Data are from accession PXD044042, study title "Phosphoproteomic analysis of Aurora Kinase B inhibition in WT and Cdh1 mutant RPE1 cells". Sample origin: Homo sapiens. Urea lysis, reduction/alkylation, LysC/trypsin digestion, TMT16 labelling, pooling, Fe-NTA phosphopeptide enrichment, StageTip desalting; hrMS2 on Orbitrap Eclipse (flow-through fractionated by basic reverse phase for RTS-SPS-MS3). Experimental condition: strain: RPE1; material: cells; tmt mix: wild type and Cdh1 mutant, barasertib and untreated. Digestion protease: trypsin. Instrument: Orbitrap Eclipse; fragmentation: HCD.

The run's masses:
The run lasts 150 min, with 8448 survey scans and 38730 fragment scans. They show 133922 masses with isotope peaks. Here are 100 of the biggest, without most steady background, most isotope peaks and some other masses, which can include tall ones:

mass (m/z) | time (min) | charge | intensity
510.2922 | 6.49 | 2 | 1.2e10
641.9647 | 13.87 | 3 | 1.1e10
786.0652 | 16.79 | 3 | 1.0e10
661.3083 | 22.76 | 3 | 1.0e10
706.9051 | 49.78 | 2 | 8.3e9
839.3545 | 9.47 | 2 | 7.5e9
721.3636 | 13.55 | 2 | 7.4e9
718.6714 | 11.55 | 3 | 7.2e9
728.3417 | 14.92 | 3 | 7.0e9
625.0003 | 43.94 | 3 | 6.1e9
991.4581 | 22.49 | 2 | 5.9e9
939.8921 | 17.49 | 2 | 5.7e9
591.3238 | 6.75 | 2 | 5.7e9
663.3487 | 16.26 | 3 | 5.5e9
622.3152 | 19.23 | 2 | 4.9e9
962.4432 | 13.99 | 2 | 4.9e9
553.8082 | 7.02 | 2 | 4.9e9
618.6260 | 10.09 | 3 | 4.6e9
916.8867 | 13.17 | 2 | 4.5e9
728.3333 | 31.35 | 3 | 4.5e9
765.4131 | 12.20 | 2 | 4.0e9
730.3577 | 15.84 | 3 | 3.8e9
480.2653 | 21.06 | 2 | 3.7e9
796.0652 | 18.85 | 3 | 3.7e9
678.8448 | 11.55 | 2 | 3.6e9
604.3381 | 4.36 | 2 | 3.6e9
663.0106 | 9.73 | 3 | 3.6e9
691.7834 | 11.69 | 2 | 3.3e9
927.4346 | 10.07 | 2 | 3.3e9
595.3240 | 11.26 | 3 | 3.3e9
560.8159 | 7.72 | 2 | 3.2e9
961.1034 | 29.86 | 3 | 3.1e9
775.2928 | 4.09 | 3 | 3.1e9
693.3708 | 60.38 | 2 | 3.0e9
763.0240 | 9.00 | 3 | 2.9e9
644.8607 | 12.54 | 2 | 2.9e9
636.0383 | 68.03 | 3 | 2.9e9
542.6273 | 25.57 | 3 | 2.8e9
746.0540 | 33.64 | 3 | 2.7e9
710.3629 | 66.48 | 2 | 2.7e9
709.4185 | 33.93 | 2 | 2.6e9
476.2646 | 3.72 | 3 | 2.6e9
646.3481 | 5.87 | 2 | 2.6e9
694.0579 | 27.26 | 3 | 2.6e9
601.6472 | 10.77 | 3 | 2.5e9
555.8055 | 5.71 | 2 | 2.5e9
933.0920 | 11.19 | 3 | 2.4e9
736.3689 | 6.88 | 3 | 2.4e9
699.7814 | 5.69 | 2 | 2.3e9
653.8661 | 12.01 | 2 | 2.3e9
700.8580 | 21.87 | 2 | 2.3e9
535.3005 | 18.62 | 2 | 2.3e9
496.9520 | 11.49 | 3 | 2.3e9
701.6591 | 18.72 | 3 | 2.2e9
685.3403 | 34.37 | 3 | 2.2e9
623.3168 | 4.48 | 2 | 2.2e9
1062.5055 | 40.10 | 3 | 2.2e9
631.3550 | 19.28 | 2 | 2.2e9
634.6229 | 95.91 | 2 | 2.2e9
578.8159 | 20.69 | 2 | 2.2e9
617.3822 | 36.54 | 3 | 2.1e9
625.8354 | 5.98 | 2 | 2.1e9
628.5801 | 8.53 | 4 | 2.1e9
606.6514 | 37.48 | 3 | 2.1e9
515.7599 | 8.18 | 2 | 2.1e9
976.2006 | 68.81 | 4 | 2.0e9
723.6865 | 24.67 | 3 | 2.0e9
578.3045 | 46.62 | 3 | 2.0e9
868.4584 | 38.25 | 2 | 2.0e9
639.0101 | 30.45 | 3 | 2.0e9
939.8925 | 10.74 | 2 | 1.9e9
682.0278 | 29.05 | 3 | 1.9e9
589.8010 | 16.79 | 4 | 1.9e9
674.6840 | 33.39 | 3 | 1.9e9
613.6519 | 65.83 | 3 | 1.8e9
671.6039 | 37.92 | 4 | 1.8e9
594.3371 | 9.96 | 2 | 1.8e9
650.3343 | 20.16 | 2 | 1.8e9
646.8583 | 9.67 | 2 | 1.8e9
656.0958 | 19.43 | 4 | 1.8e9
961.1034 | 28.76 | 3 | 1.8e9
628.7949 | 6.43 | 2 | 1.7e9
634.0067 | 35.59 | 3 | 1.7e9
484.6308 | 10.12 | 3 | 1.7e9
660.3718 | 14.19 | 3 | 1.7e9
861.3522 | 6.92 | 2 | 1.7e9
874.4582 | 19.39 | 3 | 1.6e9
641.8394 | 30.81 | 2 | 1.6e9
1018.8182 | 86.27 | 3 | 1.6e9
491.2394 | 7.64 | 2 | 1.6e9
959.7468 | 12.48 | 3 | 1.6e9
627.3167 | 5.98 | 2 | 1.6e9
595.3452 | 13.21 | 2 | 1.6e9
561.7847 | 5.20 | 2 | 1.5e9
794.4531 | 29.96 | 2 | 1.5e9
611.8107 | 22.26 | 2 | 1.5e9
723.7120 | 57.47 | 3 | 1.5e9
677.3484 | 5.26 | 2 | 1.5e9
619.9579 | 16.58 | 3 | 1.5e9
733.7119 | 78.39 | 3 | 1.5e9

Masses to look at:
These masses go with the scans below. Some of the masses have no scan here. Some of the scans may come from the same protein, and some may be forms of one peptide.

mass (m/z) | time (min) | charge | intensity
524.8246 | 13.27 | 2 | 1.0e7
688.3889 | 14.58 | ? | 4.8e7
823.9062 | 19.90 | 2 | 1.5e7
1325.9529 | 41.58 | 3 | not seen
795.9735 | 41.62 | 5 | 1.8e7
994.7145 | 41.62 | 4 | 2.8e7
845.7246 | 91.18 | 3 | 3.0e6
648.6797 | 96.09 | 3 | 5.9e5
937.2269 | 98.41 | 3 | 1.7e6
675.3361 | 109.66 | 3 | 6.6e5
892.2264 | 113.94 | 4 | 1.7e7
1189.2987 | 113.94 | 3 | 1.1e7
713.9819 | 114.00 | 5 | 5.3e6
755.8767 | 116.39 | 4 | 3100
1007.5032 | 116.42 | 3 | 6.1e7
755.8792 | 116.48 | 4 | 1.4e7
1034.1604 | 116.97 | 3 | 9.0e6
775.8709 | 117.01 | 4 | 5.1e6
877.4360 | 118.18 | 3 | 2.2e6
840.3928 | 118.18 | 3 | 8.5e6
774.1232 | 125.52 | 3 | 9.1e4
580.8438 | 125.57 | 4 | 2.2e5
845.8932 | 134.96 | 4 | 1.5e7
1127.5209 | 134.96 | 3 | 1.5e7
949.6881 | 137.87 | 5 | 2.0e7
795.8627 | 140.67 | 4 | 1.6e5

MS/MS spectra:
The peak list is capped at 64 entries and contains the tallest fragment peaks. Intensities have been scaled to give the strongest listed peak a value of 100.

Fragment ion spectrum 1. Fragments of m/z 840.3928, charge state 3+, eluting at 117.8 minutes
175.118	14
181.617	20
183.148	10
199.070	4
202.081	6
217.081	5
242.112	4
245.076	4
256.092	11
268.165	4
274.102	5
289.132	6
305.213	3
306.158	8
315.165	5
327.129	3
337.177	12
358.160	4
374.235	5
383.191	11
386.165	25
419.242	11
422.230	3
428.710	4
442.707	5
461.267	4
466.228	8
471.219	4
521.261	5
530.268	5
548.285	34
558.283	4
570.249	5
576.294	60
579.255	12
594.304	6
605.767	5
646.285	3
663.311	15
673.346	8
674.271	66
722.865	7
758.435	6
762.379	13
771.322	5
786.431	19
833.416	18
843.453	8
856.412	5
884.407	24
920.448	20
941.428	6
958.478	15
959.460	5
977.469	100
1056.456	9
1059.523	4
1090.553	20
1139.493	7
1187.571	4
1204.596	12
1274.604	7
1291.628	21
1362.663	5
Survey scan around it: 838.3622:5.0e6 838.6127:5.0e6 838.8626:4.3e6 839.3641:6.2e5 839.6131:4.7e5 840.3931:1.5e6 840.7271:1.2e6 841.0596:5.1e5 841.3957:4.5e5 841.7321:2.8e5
Peptide: (+304.21)-SS(+79.97)DPLGDTASNLGSAVDELMR, probability 0.50 / (+304.21)-S(+79.97)SDPLGDTASNLGSAVDELMR, probability 0.50
Positional isomers that this scan does not fully resolve.
From: E3 ubiquitin-protein ligase HUWE1 (HUWE1, Q7Z6Z7)
What each peak is (first sequence): 175.118: y1, 199.070: DT-H2O internal, 202.081: SN internal, 217.081: DT internal, 245.076: DE internal, 256.092: GDT-H2O internal, 268.165: PLG internal, 274.102: GDT internal, 289.132: y2-NH3, 305.213: whole tag, 306.158: y2, 315.165: SNL internal, 358.160: DEL internal, 383.191: DPLG internal, 419.242: y3, 461.267: b2-H3PO4, 548.285: y4, 576.294: b3-H3PO4, 663.311: y5, 673.346: b4-H3PO4, 674.271: b3, 762.379: y6, 771.322: b4, 786.431: b5-H3PO4, 833.416: y7, 843.453: b6-H3PO4, 856.412: a5, 884.407: b5, 920.448: y8, 941.428: b6, 958.478: b7-H3PO4, 959.460: y9-H2O, 977.469: y9, 1056.456: b7, 1059.523: b8-H3PO4, 1090.553: y10, 1139.493: b8-H2O, 1187.571: y11-NH3, 1204.596: y11, 1274.604: y12-NH3, 1291.628: y12, 1362.663: y13

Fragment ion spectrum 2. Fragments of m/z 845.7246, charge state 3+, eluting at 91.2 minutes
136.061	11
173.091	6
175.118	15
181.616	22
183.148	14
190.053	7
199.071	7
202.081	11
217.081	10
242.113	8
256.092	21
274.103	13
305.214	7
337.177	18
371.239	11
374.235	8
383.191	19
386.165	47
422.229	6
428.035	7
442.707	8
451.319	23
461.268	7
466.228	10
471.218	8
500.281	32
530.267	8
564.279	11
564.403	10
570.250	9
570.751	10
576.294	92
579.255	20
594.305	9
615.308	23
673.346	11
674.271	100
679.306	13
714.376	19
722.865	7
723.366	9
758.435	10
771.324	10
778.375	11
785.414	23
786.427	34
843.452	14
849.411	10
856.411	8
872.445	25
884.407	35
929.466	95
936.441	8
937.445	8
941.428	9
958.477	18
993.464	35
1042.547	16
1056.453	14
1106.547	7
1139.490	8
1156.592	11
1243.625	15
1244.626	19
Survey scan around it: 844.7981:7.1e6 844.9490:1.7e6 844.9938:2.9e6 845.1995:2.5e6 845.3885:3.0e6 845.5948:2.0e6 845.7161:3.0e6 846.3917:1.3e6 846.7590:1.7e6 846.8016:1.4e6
Peptide: (+304.21)-SS(+79.97)DPLGDTASNLGSAVDELM(+15.99)R, probability 0.50 / (+304.21)-S(+79.97)SDPLGDTASNLGSAVDELM(+15.99)R, probability 0.50
Positional isomers that this scan does not fully resolve.
From: E3 ubiquitin-protein ligase HUWE1 (HUWE1, Q7Z6Z7)
What each peak is (first sequence): 173.091: TA internal, 175.118: y1, 199.071: DT-H2O internal, 202.081: SN internal, 217.081: DT internal, 256.092: GDT-H2O internal, 274.103: GDT internal, 305.214: whole tag, 371.239: y3-CH4SO, 383.191: DPLG internal, 461.268: b2-H3PO4, 500.281: y4-CH4SO, 564.279: y4, 576.294: b3-H3PO4, 615.308: y5-CH4SO, 673.346: b4-H3PO4, 674.271: b3, 679.306: y5, 714.376: y6-CH4SO, 771.324: b4, 778.375: y6, 785.414: y7-CH4SO, 786.427: b5-H3PO4, 843.452: b6-H3PO4, 849.411: y7, 856.411: a5, 872.445: y8-CH4SO, 884.407: b5, 929.466: y9-CH4SO, 936.441: y8, 937.445: y8 M+1, 941.428: b6, 958.477: b7-H3PO4, 993.464: y9, 1042.547: y10-CH4SO, 1056.453: b7, 1106.547: y10, 1139.490: b8-H2O, 1156.592: y11-CH4SO, 1243.625: y12-CH4SO, 1244.626: y12-CH4SO M+1

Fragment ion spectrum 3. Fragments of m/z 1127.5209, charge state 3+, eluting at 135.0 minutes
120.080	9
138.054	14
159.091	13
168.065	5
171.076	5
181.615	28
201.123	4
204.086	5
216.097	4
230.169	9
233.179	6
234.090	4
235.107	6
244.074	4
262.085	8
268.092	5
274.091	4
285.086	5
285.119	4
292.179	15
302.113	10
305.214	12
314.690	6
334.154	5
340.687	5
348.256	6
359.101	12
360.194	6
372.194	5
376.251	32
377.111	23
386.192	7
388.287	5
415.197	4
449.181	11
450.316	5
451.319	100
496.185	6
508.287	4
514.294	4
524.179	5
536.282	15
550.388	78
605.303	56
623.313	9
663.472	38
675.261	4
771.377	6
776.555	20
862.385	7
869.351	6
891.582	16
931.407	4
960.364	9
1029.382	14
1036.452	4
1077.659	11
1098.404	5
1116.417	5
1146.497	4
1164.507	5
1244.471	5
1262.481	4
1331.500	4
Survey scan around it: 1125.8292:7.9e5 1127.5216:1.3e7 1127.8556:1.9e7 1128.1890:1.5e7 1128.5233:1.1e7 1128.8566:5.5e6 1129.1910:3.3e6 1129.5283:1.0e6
Peptide: (+304.21)-AC(+57.02)S(+79.97)PC(+57.02)SSQSSSSGIC(+57.02)TDFWDLLVK(+304.21), probability 0.99
From: E3 ubiquitin-protein ligase HUWE1 (HUWE1, Q7Z6Z7)
What each peak is: 120.080: F immonium, 159.091: W immonium, 216.097: SQ internal, 234.090: C(+57.02)T-CO internal, 244.074: C(+57.02)T-H2O internal, 262.085: C(+57.02)T internal, 302.113: WD internal, 305.214: whole tag, 334.154: FW internal, 348.256: a1, 359.101: C(+57.02)TD-H2O internal, 376.251: b1, 377.111: C(+57.02)TD internal, 415.197: WDL internal, 449.181: DFW internal, 451.319: y1, 508.287: a2, 524.179: C(+57.02)TDF internal, 536.282: b2, 550.388: y2, 605.303: b3-H3PO4, 663.472: y3, 776.555: y4, 862.385: b5-H3PO4, 891.582: y5, 960.364: b5, 1029.382: b6-H2O, 1036.452: b7-H3PO4, 1077.659: y6, 1116.417: b7-H2O, 1164.507: b8-H3PO4, 1244.471: b8-H2O, 1262.481: b8, 1331.500: b9-H2O

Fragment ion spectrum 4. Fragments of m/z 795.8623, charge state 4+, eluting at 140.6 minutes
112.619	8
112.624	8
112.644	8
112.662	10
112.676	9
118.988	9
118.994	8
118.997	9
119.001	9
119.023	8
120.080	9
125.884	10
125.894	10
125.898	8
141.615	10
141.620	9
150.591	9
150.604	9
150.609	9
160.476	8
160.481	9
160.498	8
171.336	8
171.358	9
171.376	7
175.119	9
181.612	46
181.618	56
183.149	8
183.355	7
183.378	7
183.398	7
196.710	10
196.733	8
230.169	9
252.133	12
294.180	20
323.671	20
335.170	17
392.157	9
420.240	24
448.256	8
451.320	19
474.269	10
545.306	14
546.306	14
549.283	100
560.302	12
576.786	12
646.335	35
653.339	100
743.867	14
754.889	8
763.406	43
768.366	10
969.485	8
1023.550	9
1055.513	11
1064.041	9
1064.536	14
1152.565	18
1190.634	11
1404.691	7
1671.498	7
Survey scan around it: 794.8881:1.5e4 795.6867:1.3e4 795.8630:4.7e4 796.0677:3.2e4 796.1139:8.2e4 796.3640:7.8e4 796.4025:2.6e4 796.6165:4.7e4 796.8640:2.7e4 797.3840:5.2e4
Peptide: (+304.21)-DEPPPLS(+79.97)PAPLT(+79.97)PAT(+79.97)PSSLDPFFSR, probability 0.85
From: E3 ubiquitin-protein ligase HUWE1 (HUWE1, Q7Z6Z7)
What each peak is: 120.080: F immonium, 175.119: y1, 392.157: PLT(+79.97) internal, 420.240: b1, 549.283: b2, 576.786: y10(2+), 646.335: b3, 653.339: y5, 768.366: y6, 1055.513: y9, 1152.565: y10, 1190.634: b9-H3PO4

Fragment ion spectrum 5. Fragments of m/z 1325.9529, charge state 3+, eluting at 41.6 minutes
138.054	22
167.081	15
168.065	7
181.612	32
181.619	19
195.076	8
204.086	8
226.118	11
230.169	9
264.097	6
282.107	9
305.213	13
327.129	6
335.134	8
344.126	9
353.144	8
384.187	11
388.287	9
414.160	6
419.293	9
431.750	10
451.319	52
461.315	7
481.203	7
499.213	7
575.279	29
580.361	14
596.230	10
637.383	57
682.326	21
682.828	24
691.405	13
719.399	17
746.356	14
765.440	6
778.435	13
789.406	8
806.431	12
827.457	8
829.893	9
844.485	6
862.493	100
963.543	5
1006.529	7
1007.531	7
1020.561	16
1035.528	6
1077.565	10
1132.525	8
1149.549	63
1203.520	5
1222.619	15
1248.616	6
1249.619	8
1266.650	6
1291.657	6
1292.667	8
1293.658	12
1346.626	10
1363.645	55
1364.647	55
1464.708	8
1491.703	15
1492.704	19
Peptide: (+304.21)-REESPMDVDQPS(+79.97)PSAQDTQSIASDGTPQGEK(+304.21), probability 0.50 / (+304.21)-REESPMDVDQPSPSAQDTQS(+79.97)IASDGTPQGEK(+304.21), probability 0.20 / (+304.21)-REESPMDVDQPSPS(+79.97)AQDTQSIASDGTPQGEK(+304.21), probability 0.15 / (+304.21)-REESPMDVDQPSPSAQDT(+79.97)QSIASDGTPQGEK(+304.21), probability 0.10
Positional isomers that this scan does not fully resolve.
From: E3 ubiquitin-protein ligase HUWE1 (HUWE1, Q7Z6Z7)
What each peak is (first sequence): 226.118: QP internal, 305.213: whole tag, 344.126: PMD internal, 384.187: PSAQ internal, 431.750: y5(2+), 451.319: y1, 461.315: b1, 499.213: PSAQD internal, 575.279: b7(2+), 580.361: y2, 637.383: y3, 682.326: b9(2+), 682.828: b9(2+) M+1, 691.405: a3, 719.399: b3, 746.356: b10(2+), 765.440: y4, 778.435: a4, 789.406: b4-NH3, 806.431: b4, 844.485: y5-H2O, 862.493: y5, 963.543: y6, 1020.561: y7, 1132.525: b7-NH3, 1149.549: b7, 1222.619: y9, 1248.616: b8, 1249.619: b8 M+1, 1293.658: y10, 1346.626: b9-NH3, 1363.645: b9, 1364.647: b9 M+1, 1491.703: b10, 1492.704: b10 M+1

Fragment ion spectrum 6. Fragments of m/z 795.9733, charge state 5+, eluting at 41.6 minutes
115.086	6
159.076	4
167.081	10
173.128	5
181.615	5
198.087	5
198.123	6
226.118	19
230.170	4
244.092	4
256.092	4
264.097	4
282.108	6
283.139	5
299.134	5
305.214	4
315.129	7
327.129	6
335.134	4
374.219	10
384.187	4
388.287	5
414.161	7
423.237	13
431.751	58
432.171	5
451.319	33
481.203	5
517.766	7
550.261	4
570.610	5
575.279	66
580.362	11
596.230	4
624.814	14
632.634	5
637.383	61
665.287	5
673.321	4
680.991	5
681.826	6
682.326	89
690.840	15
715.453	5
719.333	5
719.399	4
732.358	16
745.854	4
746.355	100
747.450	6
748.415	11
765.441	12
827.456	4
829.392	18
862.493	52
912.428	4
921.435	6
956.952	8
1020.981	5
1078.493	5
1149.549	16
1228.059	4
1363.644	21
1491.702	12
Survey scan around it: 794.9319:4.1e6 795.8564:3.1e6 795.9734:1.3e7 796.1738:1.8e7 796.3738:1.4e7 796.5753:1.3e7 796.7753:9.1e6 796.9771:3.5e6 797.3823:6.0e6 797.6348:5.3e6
Peptide: (+304.21)-REESPMDVDQPS(+79.97)PSAQDTQSIASDGTPQGEK(+304.21), probability 0.98
From: E3 ubiquitin-protein ligase HUWE1 (HUWE1, Q7Z6Z7)
What each peak is: 159.076: SA internal, 198.123: QP-CO internal, 226.118: QP internal, 244.092: DQ internal, 283.139: PQG internal, 305.214: whole tag, 315.129: AQD internal, 374.219: y4-H2O(2+), 384.187: PSAQ internal, 423.237: y5-NH3(2+), 431.751: y5(2+), 432.171: DTQS internal, 451.319: y1, 517.766: b6(2+), 575.279: b7(2+), 580.362: y2, 624.814: b8(2+), 637.383: y3, 673.321: b9-H2O(2+), 682.326: b9(2+), 719.399: b3, 746.355: b10(2+), 748.415: y4-NH3, 765.441: y4, 829.392: b12-H3PO4(2+), 862.493: y5, 921.435: b14-H3PO4(2+), 956.952: b15-H3PO4(2+), 1020.981: b16-H3PO4(2+), 1078.493: b17-H3PO4(2+), 1149.549: b7, 1363.644: b9, 1491.702: b10

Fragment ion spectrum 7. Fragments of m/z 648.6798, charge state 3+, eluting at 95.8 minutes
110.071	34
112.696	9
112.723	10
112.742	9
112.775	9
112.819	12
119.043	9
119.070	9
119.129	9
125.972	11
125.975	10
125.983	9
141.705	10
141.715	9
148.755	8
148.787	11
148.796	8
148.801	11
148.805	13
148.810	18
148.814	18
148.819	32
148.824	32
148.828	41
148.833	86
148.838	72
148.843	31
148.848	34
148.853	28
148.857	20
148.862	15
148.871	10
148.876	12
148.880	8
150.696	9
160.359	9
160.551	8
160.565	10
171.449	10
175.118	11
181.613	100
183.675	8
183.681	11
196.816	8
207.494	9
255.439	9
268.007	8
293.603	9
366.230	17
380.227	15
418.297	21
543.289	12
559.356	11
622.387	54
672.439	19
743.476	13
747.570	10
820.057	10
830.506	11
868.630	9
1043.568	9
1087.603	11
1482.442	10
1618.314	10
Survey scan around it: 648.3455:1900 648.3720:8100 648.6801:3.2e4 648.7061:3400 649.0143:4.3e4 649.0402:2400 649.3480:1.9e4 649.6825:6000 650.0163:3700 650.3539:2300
Peptide: (+304.21)-LFGHS(+79.97)STSALSAILR, probability 0.40 / (+304.21)-LFGHSS(+79.97)TSALSAILR, probability 0.30 / (+304.21)-LFGHSST(+79.97)SALSAILR, probability 0.25
Positional isomers that this scan does not fully resolve.
From: E3 ubiquitin-protein ligase HUWE1 (HUWE1, Q7Z6Z7)
What each peak is (first sequence): 110.071: H immonium, 175.118: y1, 380.227: b4(2+), 418.297: b1, 559.356: y5, 622.387: b3, 672.439: y6, 743.476: y7, 830.506: y8, 1087.603: y11-H3PO4

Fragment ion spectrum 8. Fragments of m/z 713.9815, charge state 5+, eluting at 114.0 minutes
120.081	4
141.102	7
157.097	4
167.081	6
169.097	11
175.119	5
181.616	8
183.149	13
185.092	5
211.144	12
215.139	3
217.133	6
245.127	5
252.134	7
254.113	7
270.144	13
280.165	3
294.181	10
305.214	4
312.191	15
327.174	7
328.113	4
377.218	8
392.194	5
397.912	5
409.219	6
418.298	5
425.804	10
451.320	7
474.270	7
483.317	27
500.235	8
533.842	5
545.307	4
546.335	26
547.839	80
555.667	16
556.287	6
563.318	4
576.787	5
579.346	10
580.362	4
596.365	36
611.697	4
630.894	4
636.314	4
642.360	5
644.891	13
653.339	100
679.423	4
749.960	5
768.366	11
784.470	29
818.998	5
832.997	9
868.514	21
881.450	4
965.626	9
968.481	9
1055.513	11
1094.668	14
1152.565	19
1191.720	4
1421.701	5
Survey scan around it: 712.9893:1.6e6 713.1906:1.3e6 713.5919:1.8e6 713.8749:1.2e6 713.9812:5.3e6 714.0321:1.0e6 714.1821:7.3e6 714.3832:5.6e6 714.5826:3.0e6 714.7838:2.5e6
Compared with scan 4, the neutral mass is about 385.45 Da heavier. The peaks in common include scan 4's y1, y5, y6, y9, y10 and y10(2+).
Peptide: (+304.21)-IK(+304.21)DEPPPLS(+79.97)PAPLTPATPSSLDPFFSR, probability 0.99
From: E3 ubiquitin-protein ligase HUWE1 (HUWE1, Q7Z6Z7)
What each peak is: 120.081: F immonium, 141.102: PA-CO internal, 157.097: PS-CO internal, 167.081: PS-H2O internal, 169.097: PA internal, 175.119: y1, 183.149: PL-CO internal, 185.092: PS internal, 211.144: PL internal, 215.139: LT internal, 245.127: y2-NH3, 252.134: TPA-H2O internal, 270.144: TPA internal, 294.181: PLT-H2O internal, 305.214: whole tag, 312.191: PLT internal, 327.174: y5(2+), 392.194: y3-NH3, 409.219: y3, 418.298: b1, 425.804: b2(2+), 483.317: b3(2+), 500.235: PSSLD internal, 547.839: b4(2+), 556.287: y4, 576.787: y10(2+), 596.365: b5(2+), 636.314: y5-NH3, 644.891: b6(2+), 653.339: y5, 749.960: b8(2+), 768.366: y6, 784.470: b9-H3PO4(2+), 832.997: b10-H3PO4(2+), 868.514: b11-H3PO4(2+), 881.450: y7, 965.626: b3, 968.481: y8, 1055.513: y9, 1094.668: b4, 1152.565: y10, 1191.720: b5, 1421.701: y13

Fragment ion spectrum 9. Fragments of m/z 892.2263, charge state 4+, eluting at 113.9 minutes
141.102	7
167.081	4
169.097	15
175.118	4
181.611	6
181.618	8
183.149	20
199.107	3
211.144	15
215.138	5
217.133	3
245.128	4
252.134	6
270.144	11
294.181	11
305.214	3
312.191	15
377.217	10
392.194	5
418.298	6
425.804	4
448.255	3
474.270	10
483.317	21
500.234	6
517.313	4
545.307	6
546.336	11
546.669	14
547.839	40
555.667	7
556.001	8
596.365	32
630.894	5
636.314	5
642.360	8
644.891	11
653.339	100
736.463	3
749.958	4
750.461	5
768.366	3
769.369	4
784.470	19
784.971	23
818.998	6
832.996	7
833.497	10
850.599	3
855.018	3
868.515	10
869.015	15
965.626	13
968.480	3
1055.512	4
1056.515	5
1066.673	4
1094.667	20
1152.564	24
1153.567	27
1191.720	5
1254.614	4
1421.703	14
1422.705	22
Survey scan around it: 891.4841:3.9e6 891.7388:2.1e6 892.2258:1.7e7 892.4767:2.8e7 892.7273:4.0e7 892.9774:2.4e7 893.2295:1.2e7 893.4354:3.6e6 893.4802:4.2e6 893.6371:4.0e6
Same neutral mass as scan 8, in a different charge state and at about the same time. The peaks in common include that scan's b8(2+), y1, y5, y6, y8, y9, y10 and y13.
Peptide: (+304.21)-IK(+304.21)DEPPPLS(+79.97)PAPLTPATPSSLDPFFSR, probability 0.99
From: E3 ubiquitin-protein ligase HUWE1 (HUWE1, Q7Z6Z7)
What each peak is: 141.102: PA-CO internal, 169.097: PA internal, 175.118: y1, 183.149: PL-CO internal, 199.107: TP internal, 211.144: PL internal, 215.138: LT internal, 217.133: PF-CO internal, 245.128: PF internal, 252.134: TPA-H2O internal, 270.144: TPA internal, 294.181: PLT-H2O internal, 305.214: whole tag, 312.191: PLT internal, 392.194: y3-NH3, 418.298: b1, 425.804: b2(2+), 483.317: b3(2+), 500.234: PSSLD internal, 547.839: b4(2+), 596.365: b5(2+), 636.314: y5-NH3, 644.891: b6(2+), 653.339: y5, 749.958: b8(2+), 750.461: b8(2+) M+1, 768.366: y6, 784.470: b9-H3PO4(2+), 784.971: b9-H3PO4(2+) M+1, 832.996: b10-H3PO4(2+), 833.497: b10-H3PO4(2+) M+1, 850.599: b2, 868.515: b11-H3PO4(2+), 869.015: b11-H3PO4(2+) M+1, 965.626: b3, 968.480: y8, 1055.512: y9, 1056.515: y9 M+1, 1066.673: a4, 1094.667: b4, 1152.564: y10, 1153.567: y10 M+1, 1191.720: b5, 1421.703: y13, 1422.705: y13 M+1

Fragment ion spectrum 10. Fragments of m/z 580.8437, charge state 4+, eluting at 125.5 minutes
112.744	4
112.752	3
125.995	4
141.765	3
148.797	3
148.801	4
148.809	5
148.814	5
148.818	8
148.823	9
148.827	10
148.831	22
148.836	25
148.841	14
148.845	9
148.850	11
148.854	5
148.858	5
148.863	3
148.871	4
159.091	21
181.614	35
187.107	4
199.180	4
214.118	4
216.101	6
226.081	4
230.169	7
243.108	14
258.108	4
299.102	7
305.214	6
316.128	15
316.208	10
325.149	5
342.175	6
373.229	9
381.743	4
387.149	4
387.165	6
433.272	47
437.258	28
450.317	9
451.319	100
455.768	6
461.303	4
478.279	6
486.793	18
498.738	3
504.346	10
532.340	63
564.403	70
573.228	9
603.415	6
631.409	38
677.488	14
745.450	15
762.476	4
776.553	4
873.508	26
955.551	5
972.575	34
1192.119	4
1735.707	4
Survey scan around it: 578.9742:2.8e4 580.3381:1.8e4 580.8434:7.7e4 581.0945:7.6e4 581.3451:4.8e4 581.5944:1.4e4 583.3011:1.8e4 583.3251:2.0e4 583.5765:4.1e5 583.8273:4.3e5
Peptide: (+304.21)-QVVNQVWEAADVLIK(+304.21), probability 0.99
From: E3 ubiquitin-protein ligase HUWE1 (HUWE1, Q7Z6Z7)
What each peak is: 159.091: W immonium, 214.118: VN internal, 243.108: NQ internal, 258.108: AAD internal, 305.214: whole tag, 316.128: WE internal, 342.175: VNQ internal, 387.149: EAAD internal, 387.165: WEA internal, 433.272: b1, 451.319: y1, 504.346: a2, 532.340: b2, 564.403: y2, 603.415: a3, 631.409: b3, 677.488: y3, 745.450: b4, 776.553: y4, 873.508: b5, 955.551: b6-NH3, 972.575: b6

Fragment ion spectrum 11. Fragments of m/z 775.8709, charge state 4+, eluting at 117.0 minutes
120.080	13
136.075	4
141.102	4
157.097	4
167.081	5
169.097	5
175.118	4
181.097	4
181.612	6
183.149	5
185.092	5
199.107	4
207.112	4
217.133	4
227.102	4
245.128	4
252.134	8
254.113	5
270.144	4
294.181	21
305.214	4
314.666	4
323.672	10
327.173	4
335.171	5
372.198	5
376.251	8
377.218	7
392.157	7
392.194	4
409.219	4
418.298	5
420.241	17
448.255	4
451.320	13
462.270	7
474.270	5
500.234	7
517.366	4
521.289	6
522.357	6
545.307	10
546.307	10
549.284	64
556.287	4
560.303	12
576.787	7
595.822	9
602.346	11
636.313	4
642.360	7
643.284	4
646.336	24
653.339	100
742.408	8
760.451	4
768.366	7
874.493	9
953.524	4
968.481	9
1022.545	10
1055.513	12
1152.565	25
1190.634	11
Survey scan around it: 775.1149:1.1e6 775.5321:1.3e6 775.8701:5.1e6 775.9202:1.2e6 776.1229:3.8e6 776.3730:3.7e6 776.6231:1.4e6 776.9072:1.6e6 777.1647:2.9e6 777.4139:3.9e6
Against scan 4, the neutral mass is about 79.97 Da lighter. The peaks in common include scan 4's b2, b3, y1, y5, y6, y9, y10 and y10(2+).
Peptide: (+304.21)-DEPPPLS(+79.97)PAPLT(+79.97)PATPSSLDPFFSR, probability 0.55 / (+304.21)-DEPPPLS(+79.97)PAPLTPAT(+79.97)PSSLDPFFSR, probability 0.40
Positional isomers that this scan does not fully resolve.
From: E3 ubiquitin-protein ligase HUWE1 (HUWE1, Q7Z6Z7)
What each peak is (first sequence): 120.080: F immonium, 141.102: PA-CO internal, 157.097: PS-CO internal, 167.081: PS-H2O internal, 169.097: PA internal, 175.118: y1, 181.097: TP-H2O internal, 185.092: PS internal, 199.107: TP internal, 217.133: PF-CO internal, 227.102: EP internal, 245.128: PF internal, 252.134: PAT-H2O internal, 270.144: PAT internal, 305.214: whole tag, 327.173: y5(2+), 392.157: PLT(+79.97) internal, 392.194: y3-NH3, 409.219: y3, 420.241: b1, 500.234: PSSLD internal, 521.289: a2, 549.284: b2, 556.287: y4, 576.787: y10(2+), 636.313: y5-NH3, 643.284: PPLS(+79.97)PA internal, 646.336: b3, 653.339: y5, 768.366: y6, 953.524: b6, 968.481: y8, 1022.545: b7-H3PO4, 1055.513: y9, 1152.565: y10, 1190.634: b9-H3PO4

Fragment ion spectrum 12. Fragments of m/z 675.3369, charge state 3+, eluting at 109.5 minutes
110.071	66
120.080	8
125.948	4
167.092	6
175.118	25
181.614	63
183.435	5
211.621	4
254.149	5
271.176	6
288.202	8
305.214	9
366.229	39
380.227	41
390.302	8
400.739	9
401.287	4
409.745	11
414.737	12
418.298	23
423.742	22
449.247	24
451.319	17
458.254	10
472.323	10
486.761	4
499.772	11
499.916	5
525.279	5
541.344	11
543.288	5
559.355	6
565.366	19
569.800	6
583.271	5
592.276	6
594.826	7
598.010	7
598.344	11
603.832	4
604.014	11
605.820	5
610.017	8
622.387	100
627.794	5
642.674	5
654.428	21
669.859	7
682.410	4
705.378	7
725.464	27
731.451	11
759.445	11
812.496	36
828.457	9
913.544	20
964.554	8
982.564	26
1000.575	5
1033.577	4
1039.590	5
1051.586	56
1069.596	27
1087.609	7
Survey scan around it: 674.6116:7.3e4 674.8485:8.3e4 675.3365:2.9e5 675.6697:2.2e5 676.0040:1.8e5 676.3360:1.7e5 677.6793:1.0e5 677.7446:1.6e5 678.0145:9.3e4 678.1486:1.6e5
Peptide: (+304.21)-LFGHS(+79.97)STS(+79.97)ALSAILR, probability 0.55 / (+304.21)-LFGHS(+79.97)STSALS(+79.97)AILR, probability 0.40
Positional isomers that this scan does not fully resolve.
From: E3 ubiquitin-protein ligase HUWE1 (HUWE1, Q7Z6Z7)
What each peak is (first sequence): 110.071: H immonium, 120.080: F immonium, 175.118: y1, 271.176: y2-NH3, 288.202: y2, 305.214: whole tag, 380.227: b4(2+), 390.302: a1, 401.287: y3, 414.737: b5-H3PO4(2+), 418.298: b1, 458.254: b6-H3PO4(2+), 472.323: y4, 541.344: y5-H2O, 559.355: y5, 565.366: b2, 592.276: b8-H3PO4(2+), 622.387: b3, 627.794: b9-H3PO4(2+), 642.674: precursor-H3PO4(3+), 654.428: y6-H2O, 725.464: y7-H2O, 731.451: a4, 759.445: b4, 812.496: y8-H3PO4, 913.544: y9-H3PO4, 1000.575: y10-H3PO4

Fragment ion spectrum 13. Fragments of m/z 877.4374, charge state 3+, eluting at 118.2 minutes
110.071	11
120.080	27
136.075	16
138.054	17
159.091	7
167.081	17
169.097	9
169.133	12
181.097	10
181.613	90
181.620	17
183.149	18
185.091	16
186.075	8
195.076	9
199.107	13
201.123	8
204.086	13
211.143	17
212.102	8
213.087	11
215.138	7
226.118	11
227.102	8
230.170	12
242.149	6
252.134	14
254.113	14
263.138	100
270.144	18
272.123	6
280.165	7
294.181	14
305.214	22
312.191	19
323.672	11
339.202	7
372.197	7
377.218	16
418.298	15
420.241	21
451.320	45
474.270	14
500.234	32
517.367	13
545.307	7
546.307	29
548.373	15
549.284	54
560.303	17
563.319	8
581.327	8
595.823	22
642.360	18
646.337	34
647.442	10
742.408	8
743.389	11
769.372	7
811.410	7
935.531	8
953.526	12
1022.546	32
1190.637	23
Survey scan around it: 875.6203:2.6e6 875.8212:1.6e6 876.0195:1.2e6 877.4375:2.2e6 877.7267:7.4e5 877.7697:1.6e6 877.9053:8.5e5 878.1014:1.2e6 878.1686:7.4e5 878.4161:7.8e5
Against scan 4, the neutral mass is about 550.13 Da lighter. Shared peaks include that scan's b1, b2 and b3.
Peptide: (+304.21)-DEPPPLS(+79.97)PAPLTPATPSSLDPF, probability 0.90
From: E3 ubiquitin-protein ligase HUWE1 (HUWE1, Q7Z6Z7)
What each peak is: 120.080: F immonium, 252.134: TPA-H2O internal, 254.113: PSS-H2O internal, 263.138: y2, 270.144: TPA internal, 272.123: PSS internal, 294.181: PLT-H2O internal, 305.214: whole tag, 312.191: PLT internal, 420.241: b1, 500.234: PSSLD internal, 549.284: b2, 581.327: PLTPAT internal, 646.337: b3, 743.389: b4, 953.526: b6, 1022.546: b7-H3PO4, 1190.637: b9-H3PO4

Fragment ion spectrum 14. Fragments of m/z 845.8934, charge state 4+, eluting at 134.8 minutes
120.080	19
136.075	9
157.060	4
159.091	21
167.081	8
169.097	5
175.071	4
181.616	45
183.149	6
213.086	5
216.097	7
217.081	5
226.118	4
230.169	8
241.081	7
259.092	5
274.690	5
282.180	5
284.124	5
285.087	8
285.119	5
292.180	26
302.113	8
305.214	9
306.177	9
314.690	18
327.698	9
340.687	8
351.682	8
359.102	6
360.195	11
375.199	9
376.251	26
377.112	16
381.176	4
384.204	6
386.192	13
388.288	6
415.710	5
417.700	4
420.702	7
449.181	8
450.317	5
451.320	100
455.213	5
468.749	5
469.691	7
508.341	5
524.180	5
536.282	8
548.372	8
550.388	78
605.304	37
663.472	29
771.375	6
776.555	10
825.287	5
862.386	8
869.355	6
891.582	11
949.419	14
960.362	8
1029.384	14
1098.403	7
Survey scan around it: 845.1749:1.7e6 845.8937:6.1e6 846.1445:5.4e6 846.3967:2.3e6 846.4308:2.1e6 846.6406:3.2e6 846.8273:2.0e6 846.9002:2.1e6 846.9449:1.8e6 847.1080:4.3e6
Same neutral mass as scan 3, in a different charge state and at about the same time. Recurring here: scan 3's b1, b2, b5, y1, y2, y3, y4 and y5.
Peptide: (+304.21)-AC(+57.02)S(+79.97)PC(+57.02)SSQSSSSGIC(+57.02)TDFWDLLVK(+304.21), probability 0.90
From: E3 ubiquitin-protein ligase HUWE1 (HUWE1, Q7Z6Z7)
What each peak is: 120.080: F immonium, 157.060: SS-H2O internal, 159.091: W immonium, 175.071: SS internal, 216.097: SQ internal, 217.081: TD internal, 302.113: WD internal, 305.214: whole tag, 359.102: C(+57.02)TD-H2O internal, 376.251: b1, 377.112: C(+57.02)TD internal, 449.181: DFW internal, 451.320: y1, 524.180: C(+57.02)TDF internal, 536.282: b2, 550.388: y2, 605.304: b3-H3PO4, 663.472: y3, 776.555: y4, 862.386: b5-H3PO4, 891.582: y5, 949.419: b6-H3PO4, 960.362: b5, 1029.384: b6-H2O

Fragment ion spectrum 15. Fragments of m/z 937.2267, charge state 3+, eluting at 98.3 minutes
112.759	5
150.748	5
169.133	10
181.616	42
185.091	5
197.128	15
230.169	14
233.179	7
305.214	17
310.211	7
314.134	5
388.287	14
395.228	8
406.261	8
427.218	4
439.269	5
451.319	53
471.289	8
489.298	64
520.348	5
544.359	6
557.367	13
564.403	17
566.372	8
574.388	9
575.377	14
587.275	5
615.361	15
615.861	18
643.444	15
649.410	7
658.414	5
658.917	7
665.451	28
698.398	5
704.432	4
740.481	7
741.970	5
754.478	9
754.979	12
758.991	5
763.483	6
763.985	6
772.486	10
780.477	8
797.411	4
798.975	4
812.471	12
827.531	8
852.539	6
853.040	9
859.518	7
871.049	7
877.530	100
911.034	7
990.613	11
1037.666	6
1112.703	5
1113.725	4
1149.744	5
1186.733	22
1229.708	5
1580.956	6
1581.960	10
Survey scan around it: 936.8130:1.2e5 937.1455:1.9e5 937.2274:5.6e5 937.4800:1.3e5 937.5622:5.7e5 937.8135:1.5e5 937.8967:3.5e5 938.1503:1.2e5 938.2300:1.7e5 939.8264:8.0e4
Peptide: (+304.21)-TT(+79.97)PLK(+304.21)PSPLPVIPDTIK(+304.21), probability 0.98
From: E3 ubiquitin-protein ligase HUWE1 (HUWE1, Q7Z6Z7)
What each peak is: 169.133: PV-CO internal, 185.091: PS internal, 197.128: PV internal, 305.214: whole tag, 310.211: LPV internal, 314.134: PDT internal, 395.228: PSPL internal, 406.261: b1, 427.218: IPDT internal, 439.269: y5(2+), 451.319: y1, 489.298: b2-H3PO4, 520.348: PLPVI internal, 564.403: y2, 566.372: b5-H3PO4(2+), 587.275: b2, 615.361: b5(2+), 615.861: b5(2+) M+1, 643.444: PLK(+304.21) internal, 658.414: b7-H3PO4(2+), 658.917: b7-H3PO4(2+) M+1, 665.451: y3, 698.398: b7-H2O(2+), 763.483: b9-H3PO4(2+), 763.985: b9-H3PO4(2+) M+1, 780.477: y4, 797.411: b4, 812.471: b9(2+), 827.531: PLK(+304.21)PS internal, 859.518: y5-H2O, 877.530: y5, 990.613: y6, 1186.733: y8, 1229.708: b5, 1580.956: y12, 1581.960: y12 M+1

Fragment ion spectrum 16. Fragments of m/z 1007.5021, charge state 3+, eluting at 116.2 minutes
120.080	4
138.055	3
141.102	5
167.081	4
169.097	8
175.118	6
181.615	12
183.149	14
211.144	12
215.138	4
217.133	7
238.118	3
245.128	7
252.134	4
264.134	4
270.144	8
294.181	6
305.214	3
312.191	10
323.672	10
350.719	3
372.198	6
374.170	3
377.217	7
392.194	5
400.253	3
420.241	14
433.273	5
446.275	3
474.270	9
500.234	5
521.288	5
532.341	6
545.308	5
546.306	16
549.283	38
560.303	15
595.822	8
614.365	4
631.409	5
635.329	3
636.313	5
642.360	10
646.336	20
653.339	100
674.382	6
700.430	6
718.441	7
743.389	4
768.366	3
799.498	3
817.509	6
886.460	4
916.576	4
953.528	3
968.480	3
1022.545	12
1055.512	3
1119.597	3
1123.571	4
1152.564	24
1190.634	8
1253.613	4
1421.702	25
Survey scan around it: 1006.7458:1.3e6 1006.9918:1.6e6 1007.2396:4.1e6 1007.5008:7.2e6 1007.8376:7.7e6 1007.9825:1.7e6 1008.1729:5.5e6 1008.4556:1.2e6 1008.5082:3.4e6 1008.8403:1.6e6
Against scan 4, the neutral mass is about 159.94 Da lighter. Recurring here: scan 4's b1, b2, b3, y1, y5, y6, y9 and y10.
Peptide: (+304.21)-DEPPPLS(+79.97)PAPLTPATPSSLDPFFSR, probability 0.99
From: E3 ubiquitin-protein ligase HUWE1 (HUWE1, Q7Z6Z7)
What each peak is: 120.080: F immonium, 141.102: PA-CO internal, 169.097: PA internal, 175.118: y1, 183.149: PL-CO internal, 211.144: PL internal, 215.138: LT internal, 217.133: PF-CO internal, 245.128: PF internal, 252.134: TPA-H2O internal, 270.144: TPA internal, 294.181: PLT-H2O internal, 305.214: whole tag, 312.191: PLT internal, 392.194: y3-NH3, 420.241: b1, 500.234: PSSLD internal, 521.288: a2, 549.283: b2, 635.329: y5-H2O, 636.313: y5-NH3, 646.336: b3, 653.339: y5, 743.389: b4, 768.366: y6, 953.528: b6, 968.480: y8, 1022.545: b7-H3PO4, 1055.512: y9, 1119.597: b8-H3PO4, 1152.564: y10, 1190.634: b9-H3PO4, 1253.613: y11, 1421.702: y13

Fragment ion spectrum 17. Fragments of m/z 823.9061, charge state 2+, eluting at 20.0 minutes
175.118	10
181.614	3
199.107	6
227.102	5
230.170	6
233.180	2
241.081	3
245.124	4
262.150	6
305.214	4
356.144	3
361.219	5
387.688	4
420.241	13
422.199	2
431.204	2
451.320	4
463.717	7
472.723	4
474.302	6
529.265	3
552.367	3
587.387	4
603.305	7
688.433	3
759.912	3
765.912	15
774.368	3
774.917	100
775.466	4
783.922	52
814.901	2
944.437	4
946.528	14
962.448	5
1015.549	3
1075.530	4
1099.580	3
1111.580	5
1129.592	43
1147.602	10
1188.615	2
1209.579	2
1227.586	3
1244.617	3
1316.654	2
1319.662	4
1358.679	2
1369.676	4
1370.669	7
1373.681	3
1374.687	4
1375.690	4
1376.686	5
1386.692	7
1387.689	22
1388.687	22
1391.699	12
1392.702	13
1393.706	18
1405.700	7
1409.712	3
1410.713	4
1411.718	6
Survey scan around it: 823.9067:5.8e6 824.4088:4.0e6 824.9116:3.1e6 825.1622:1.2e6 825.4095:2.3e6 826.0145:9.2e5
Peptide: (+304.21)-DGGS(+79.97)GNSTIIVSR, probability 0.99
From: E3 ubiquitin-protein ligase HUWE1 (HUWE1, Q7Z6Z7)
What each peak is: 175.118: y1, 245.124: y2-NH3, 262.150: y2, 305.214: whole tag, 361.219: y3, 420.241: b1, 474.302: y4, 587.387: y5, 603.305: b4-H3PO4, 688.433: y6, 774.368: b6-H3PO4, 774.917: precursor-H3PO4(2+), 775.466: y7, 814.901: precursor-H2O(2+), 946.528: y9, 962.448: b8-H3PO4, 1015.549: y10-H3PO4, 1075.530: b9-H3PO4, 1129.592: y12-H3PO4, 1188.615: b10-H3PO4

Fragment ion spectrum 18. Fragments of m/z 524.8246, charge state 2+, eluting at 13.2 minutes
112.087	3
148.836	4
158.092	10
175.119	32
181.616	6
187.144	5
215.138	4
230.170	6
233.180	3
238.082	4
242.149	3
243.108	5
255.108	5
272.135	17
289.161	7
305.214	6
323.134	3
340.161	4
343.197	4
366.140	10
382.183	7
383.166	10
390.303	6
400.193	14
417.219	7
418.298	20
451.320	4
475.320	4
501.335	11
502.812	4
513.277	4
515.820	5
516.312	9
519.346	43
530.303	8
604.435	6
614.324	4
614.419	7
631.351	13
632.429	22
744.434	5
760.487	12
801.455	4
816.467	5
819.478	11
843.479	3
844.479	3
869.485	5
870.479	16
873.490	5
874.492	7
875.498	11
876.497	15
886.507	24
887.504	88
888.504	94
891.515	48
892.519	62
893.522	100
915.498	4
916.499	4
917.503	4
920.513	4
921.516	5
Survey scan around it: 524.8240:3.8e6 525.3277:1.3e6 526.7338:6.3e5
Peptide: none found

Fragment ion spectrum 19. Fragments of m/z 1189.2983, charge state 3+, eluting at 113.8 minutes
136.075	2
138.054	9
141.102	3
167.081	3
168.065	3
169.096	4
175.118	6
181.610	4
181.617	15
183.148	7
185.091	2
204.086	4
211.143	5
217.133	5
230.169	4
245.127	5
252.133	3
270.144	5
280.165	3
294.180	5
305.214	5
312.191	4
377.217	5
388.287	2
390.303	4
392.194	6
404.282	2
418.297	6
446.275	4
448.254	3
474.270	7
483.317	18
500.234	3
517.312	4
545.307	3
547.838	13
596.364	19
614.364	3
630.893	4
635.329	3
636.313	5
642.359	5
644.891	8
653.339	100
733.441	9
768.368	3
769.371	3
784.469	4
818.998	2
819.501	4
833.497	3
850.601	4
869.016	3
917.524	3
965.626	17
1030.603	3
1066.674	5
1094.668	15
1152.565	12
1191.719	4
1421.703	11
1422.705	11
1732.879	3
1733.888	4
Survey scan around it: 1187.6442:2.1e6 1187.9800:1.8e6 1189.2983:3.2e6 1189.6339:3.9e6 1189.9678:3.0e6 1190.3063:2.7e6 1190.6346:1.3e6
The same neutral mass as scan 8, in a different charge state and at about the same time. Shared peaks include scan 8's b5, b5(2+), b6(2+), y1, y5, y6, y10 and y13.
Peptide: (+304.21)-IK(+304.21)DEPPPLS(+79.97)PAPLTPATPSSLDPFFSR, probability 0.98
From: E3 ubiquitin-protein ligase HUWE1 (HUWE1, Q7Z6Z7)
What each peak is: 141.102: PA-CO internal, 167.081: PS-H2O internal, 169.096: PA internal, 175.118: y1, 183.148: PL-CO internal, 185.091: PS internal, 211.143: PL internal, 245.127: y2-NH3, 252.133: TPA-H2O internal, 270.144: TPA internal, 294.180: PLT-H2O internal, 305.214: whole tag, 312.191: PLT internal, 390.303: a1, 392.194: y3-NH3, 418.297: b1, 483.317: b3(2+), 500.234: PSSLD internal, 547.838: b4(2+), 596.364: b5(2+), 635.329: y5-H2O, 636.313: y5-NH3, 644.891: b6(2+), 653.339: y5, 768.368: y6, 784.469: b9-H3PO4(2+), 850.601: b2, 965.626: b3, 1066.674: a4, 1094.668: b4, 1152.565: y10, 1191.719: b5, 1421.703: y13, 1422.705: y13 M+1, 1732.879: y16, 1733.888: y16 M+1

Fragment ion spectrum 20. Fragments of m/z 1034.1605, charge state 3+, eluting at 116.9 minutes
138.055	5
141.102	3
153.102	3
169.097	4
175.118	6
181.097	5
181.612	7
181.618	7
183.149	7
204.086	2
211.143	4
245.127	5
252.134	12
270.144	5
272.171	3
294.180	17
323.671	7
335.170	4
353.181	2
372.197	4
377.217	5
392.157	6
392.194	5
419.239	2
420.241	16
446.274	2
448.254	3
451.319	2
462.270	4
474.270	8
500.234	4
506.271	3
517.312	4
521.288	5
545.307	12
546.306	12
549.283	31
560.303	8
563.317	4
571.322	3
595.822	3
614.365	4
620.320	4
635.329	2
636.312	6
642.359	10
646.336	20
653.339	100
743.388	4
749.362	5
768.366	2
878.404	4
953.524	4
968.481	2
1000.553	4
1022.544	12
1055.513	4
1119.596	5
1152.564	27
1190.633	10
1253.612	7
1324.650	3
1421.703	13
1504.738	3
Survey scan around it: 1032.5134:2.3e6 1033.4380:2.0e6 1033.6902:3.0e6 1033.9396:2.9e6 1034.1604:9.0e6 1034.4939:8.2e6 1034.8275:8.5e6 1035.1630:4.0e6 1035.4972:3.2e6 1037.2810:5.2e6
Against scan 4, the neutral mass is about 79.96 Da lighter. Recurring here: scan 4's b1, b2, b3, y1, y5, y6, y9 and y10.
Peptide: (+304.21)-DEPPPLS(+79.97)PAPLT(+79.97)PATPSSLDPFFSR, probability 0.99
From: E3 ubiquitin-protein ligase HUWE1 (HUWE1, Q7Z6Z7)
What each peak is: 141.102: PA-CO internal, 169.097: PA internal, 175.118: y1, 183.149: PL-CO internal, 211.143: PL internal, 245.127: PF internal, 252.134: PAT-H2O internal, 270.144: PAT internal, 392.157: PLT(+79.97) internal, 392.194: y3-NH3, 420.241: b1, 500.234: PSSLD internal, 521.288: a2, 549.283: b2, 635.329: y5-H2O, 636.312: y5-NH3, 646.336: b3, 653.339: y5, 743.388: b4, 768.366: y6, 953.524: b6, 968.481: y8, 1022.544: b7-H3PO4, 1055.513: y9, 1119.596: b8-H3PO4, 1152.564: y10, 1190.633: b9-H3PO4, 1253.612: y11, 1324.650: y12, 1421.703: y13, 1504.738: y14-H3PO4

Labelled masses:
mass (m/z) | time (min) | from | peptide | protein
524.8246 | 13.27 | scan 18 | unassigned | -
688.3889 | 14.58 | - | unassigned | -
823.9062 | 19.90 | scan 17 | (+304.21)-DGGS(+79.97)GNSTIIVSR | HUWE1
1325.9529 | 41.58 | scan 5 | (+304.21)-REESPMDVDQPS(+79.97)PSAQDTQSIASDGTPQGEK(+304.21) (site uncertain) | HUWE1
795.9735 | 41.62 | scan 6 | (+304.21)-REESPMDVDQPS(+79.97)PSAQDTQSIASDGTPQGEK(+304.21) | HUWE1
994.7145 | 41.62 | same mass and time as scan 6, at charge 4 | (+304.21)-REESPMDVDQPS(+79.97)PSAQDTQSIASDGTPQGEK(+304.21) | HUWE1
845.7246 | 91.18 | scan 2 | (+304.21)-SS(+79.97)DPLGDTASNLGSAVDELM(+15.99)R (site uncertain) | HUWE1
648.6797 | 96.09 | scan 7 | (+304.21)-LFGHS(+79.97)STSALSAILR (site uncertain) | HUWE1
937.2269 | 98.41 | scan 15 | (+304.21)-TT(+79.97)PLK(+304.21)PSPLPVIPDTIK(+304.21) | HUWE1
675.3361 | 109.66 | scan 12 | (+304.21)-LFGHS(+79.97)STS(+79.97)ALSAILR (site uncertain) | HUWE1
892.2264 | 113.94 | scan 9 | (+304.21)-IK(+304.21)DEPPPLS(+79.97)PAPLTPATPSSLDPFFSR | HUWE1
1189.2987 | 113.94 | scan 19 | (+304.21)-IK(+304.21)DEPPPLS(+79.97)PAPLTPATPSSLDPFFSR | HUWE1
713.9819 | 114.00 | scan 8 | (+304.21)-IK(+304.21)DEPPPLS(+79.97)PAPLTPATPSSLDPFFSR | HUWE1
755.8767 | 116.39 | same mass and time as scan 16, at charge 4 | (+304.21)-DEPPPLS(+79.97)PAPLTPATPSSLDPFFSR | HUWE1
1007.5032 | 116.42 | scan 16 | (+304.21)-DEPPPLS(+79.97)PAPLTPATPSSLDPFFSR | HUWE1
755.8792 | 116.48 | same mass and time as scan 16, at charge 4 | (+304.21)-DEPPPLS(+79.97)PAPLTPATPSSLDPFFSR | HUWE1
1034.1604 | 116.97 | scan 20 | (+304.21)-DEPPPLS(+79.97)PAPLT(+79.97)PATPSSLDPFFSR | HUWE1
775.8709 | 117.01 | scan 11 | (+304.21)-DEPPPLS(+79.97)PAPLT(+79.97)PATPSSLDPFFSR (site uncertain) | HUWE1
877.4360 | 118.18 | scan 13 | (+304.21)-DEPPPLS(+79.97)PAPLTPATPSSLDPF | HUWE1
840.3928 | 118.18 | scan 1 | (+304.21)-SS(+79.97)DPLGDTASNLGSAVDELMR (site uncertain) | HUWE1
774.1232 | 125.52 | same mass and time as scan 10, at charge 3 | (+304.21)-QVVNQVWEAADVLIK(+304.21) | HUWE1
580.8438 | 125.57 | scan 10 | (+304.21)-QVVNQVWEAADVLIK(+304.21) | HUWE1
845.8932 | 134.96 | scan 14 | (+304.21)-AC(+57.02)S(+79.97)PC(+57.02)SSQSSSSGIC(+57.02)TDFWDLLVK(+304.21) | HUWE1
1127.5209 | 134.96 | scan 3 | (+304.21)-AC(+57.02)S(+79.97)PC(+57.02)SSQSSSSGIC(+57.02)TDFWDLLVK(+304.21) | HUWE1
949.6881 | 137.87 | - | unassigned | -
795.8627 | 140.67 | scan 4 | (+304.21)-DEPPPLS(+79.97)PAPLT(+79.97)PAT(+79.97)PSSLDPFFSR | HUWE1

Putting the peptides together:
- Scans 1, 2, 3, 4, 5, 6, 7, 8, 9, 10, 11, 12, 13, 14, 15, 16, 17, 19 and 20: 10 peptides of E3 ubiquitin-protein ligase HUWE1 (HUWE1, Q7Z6Z7). These scans cover residues 648-668, 1483-1497, 1927-1943, 2359-2371, 3112-3126, 3371-3394, 3805-3835 and 3911-3937 of its 4374 residues.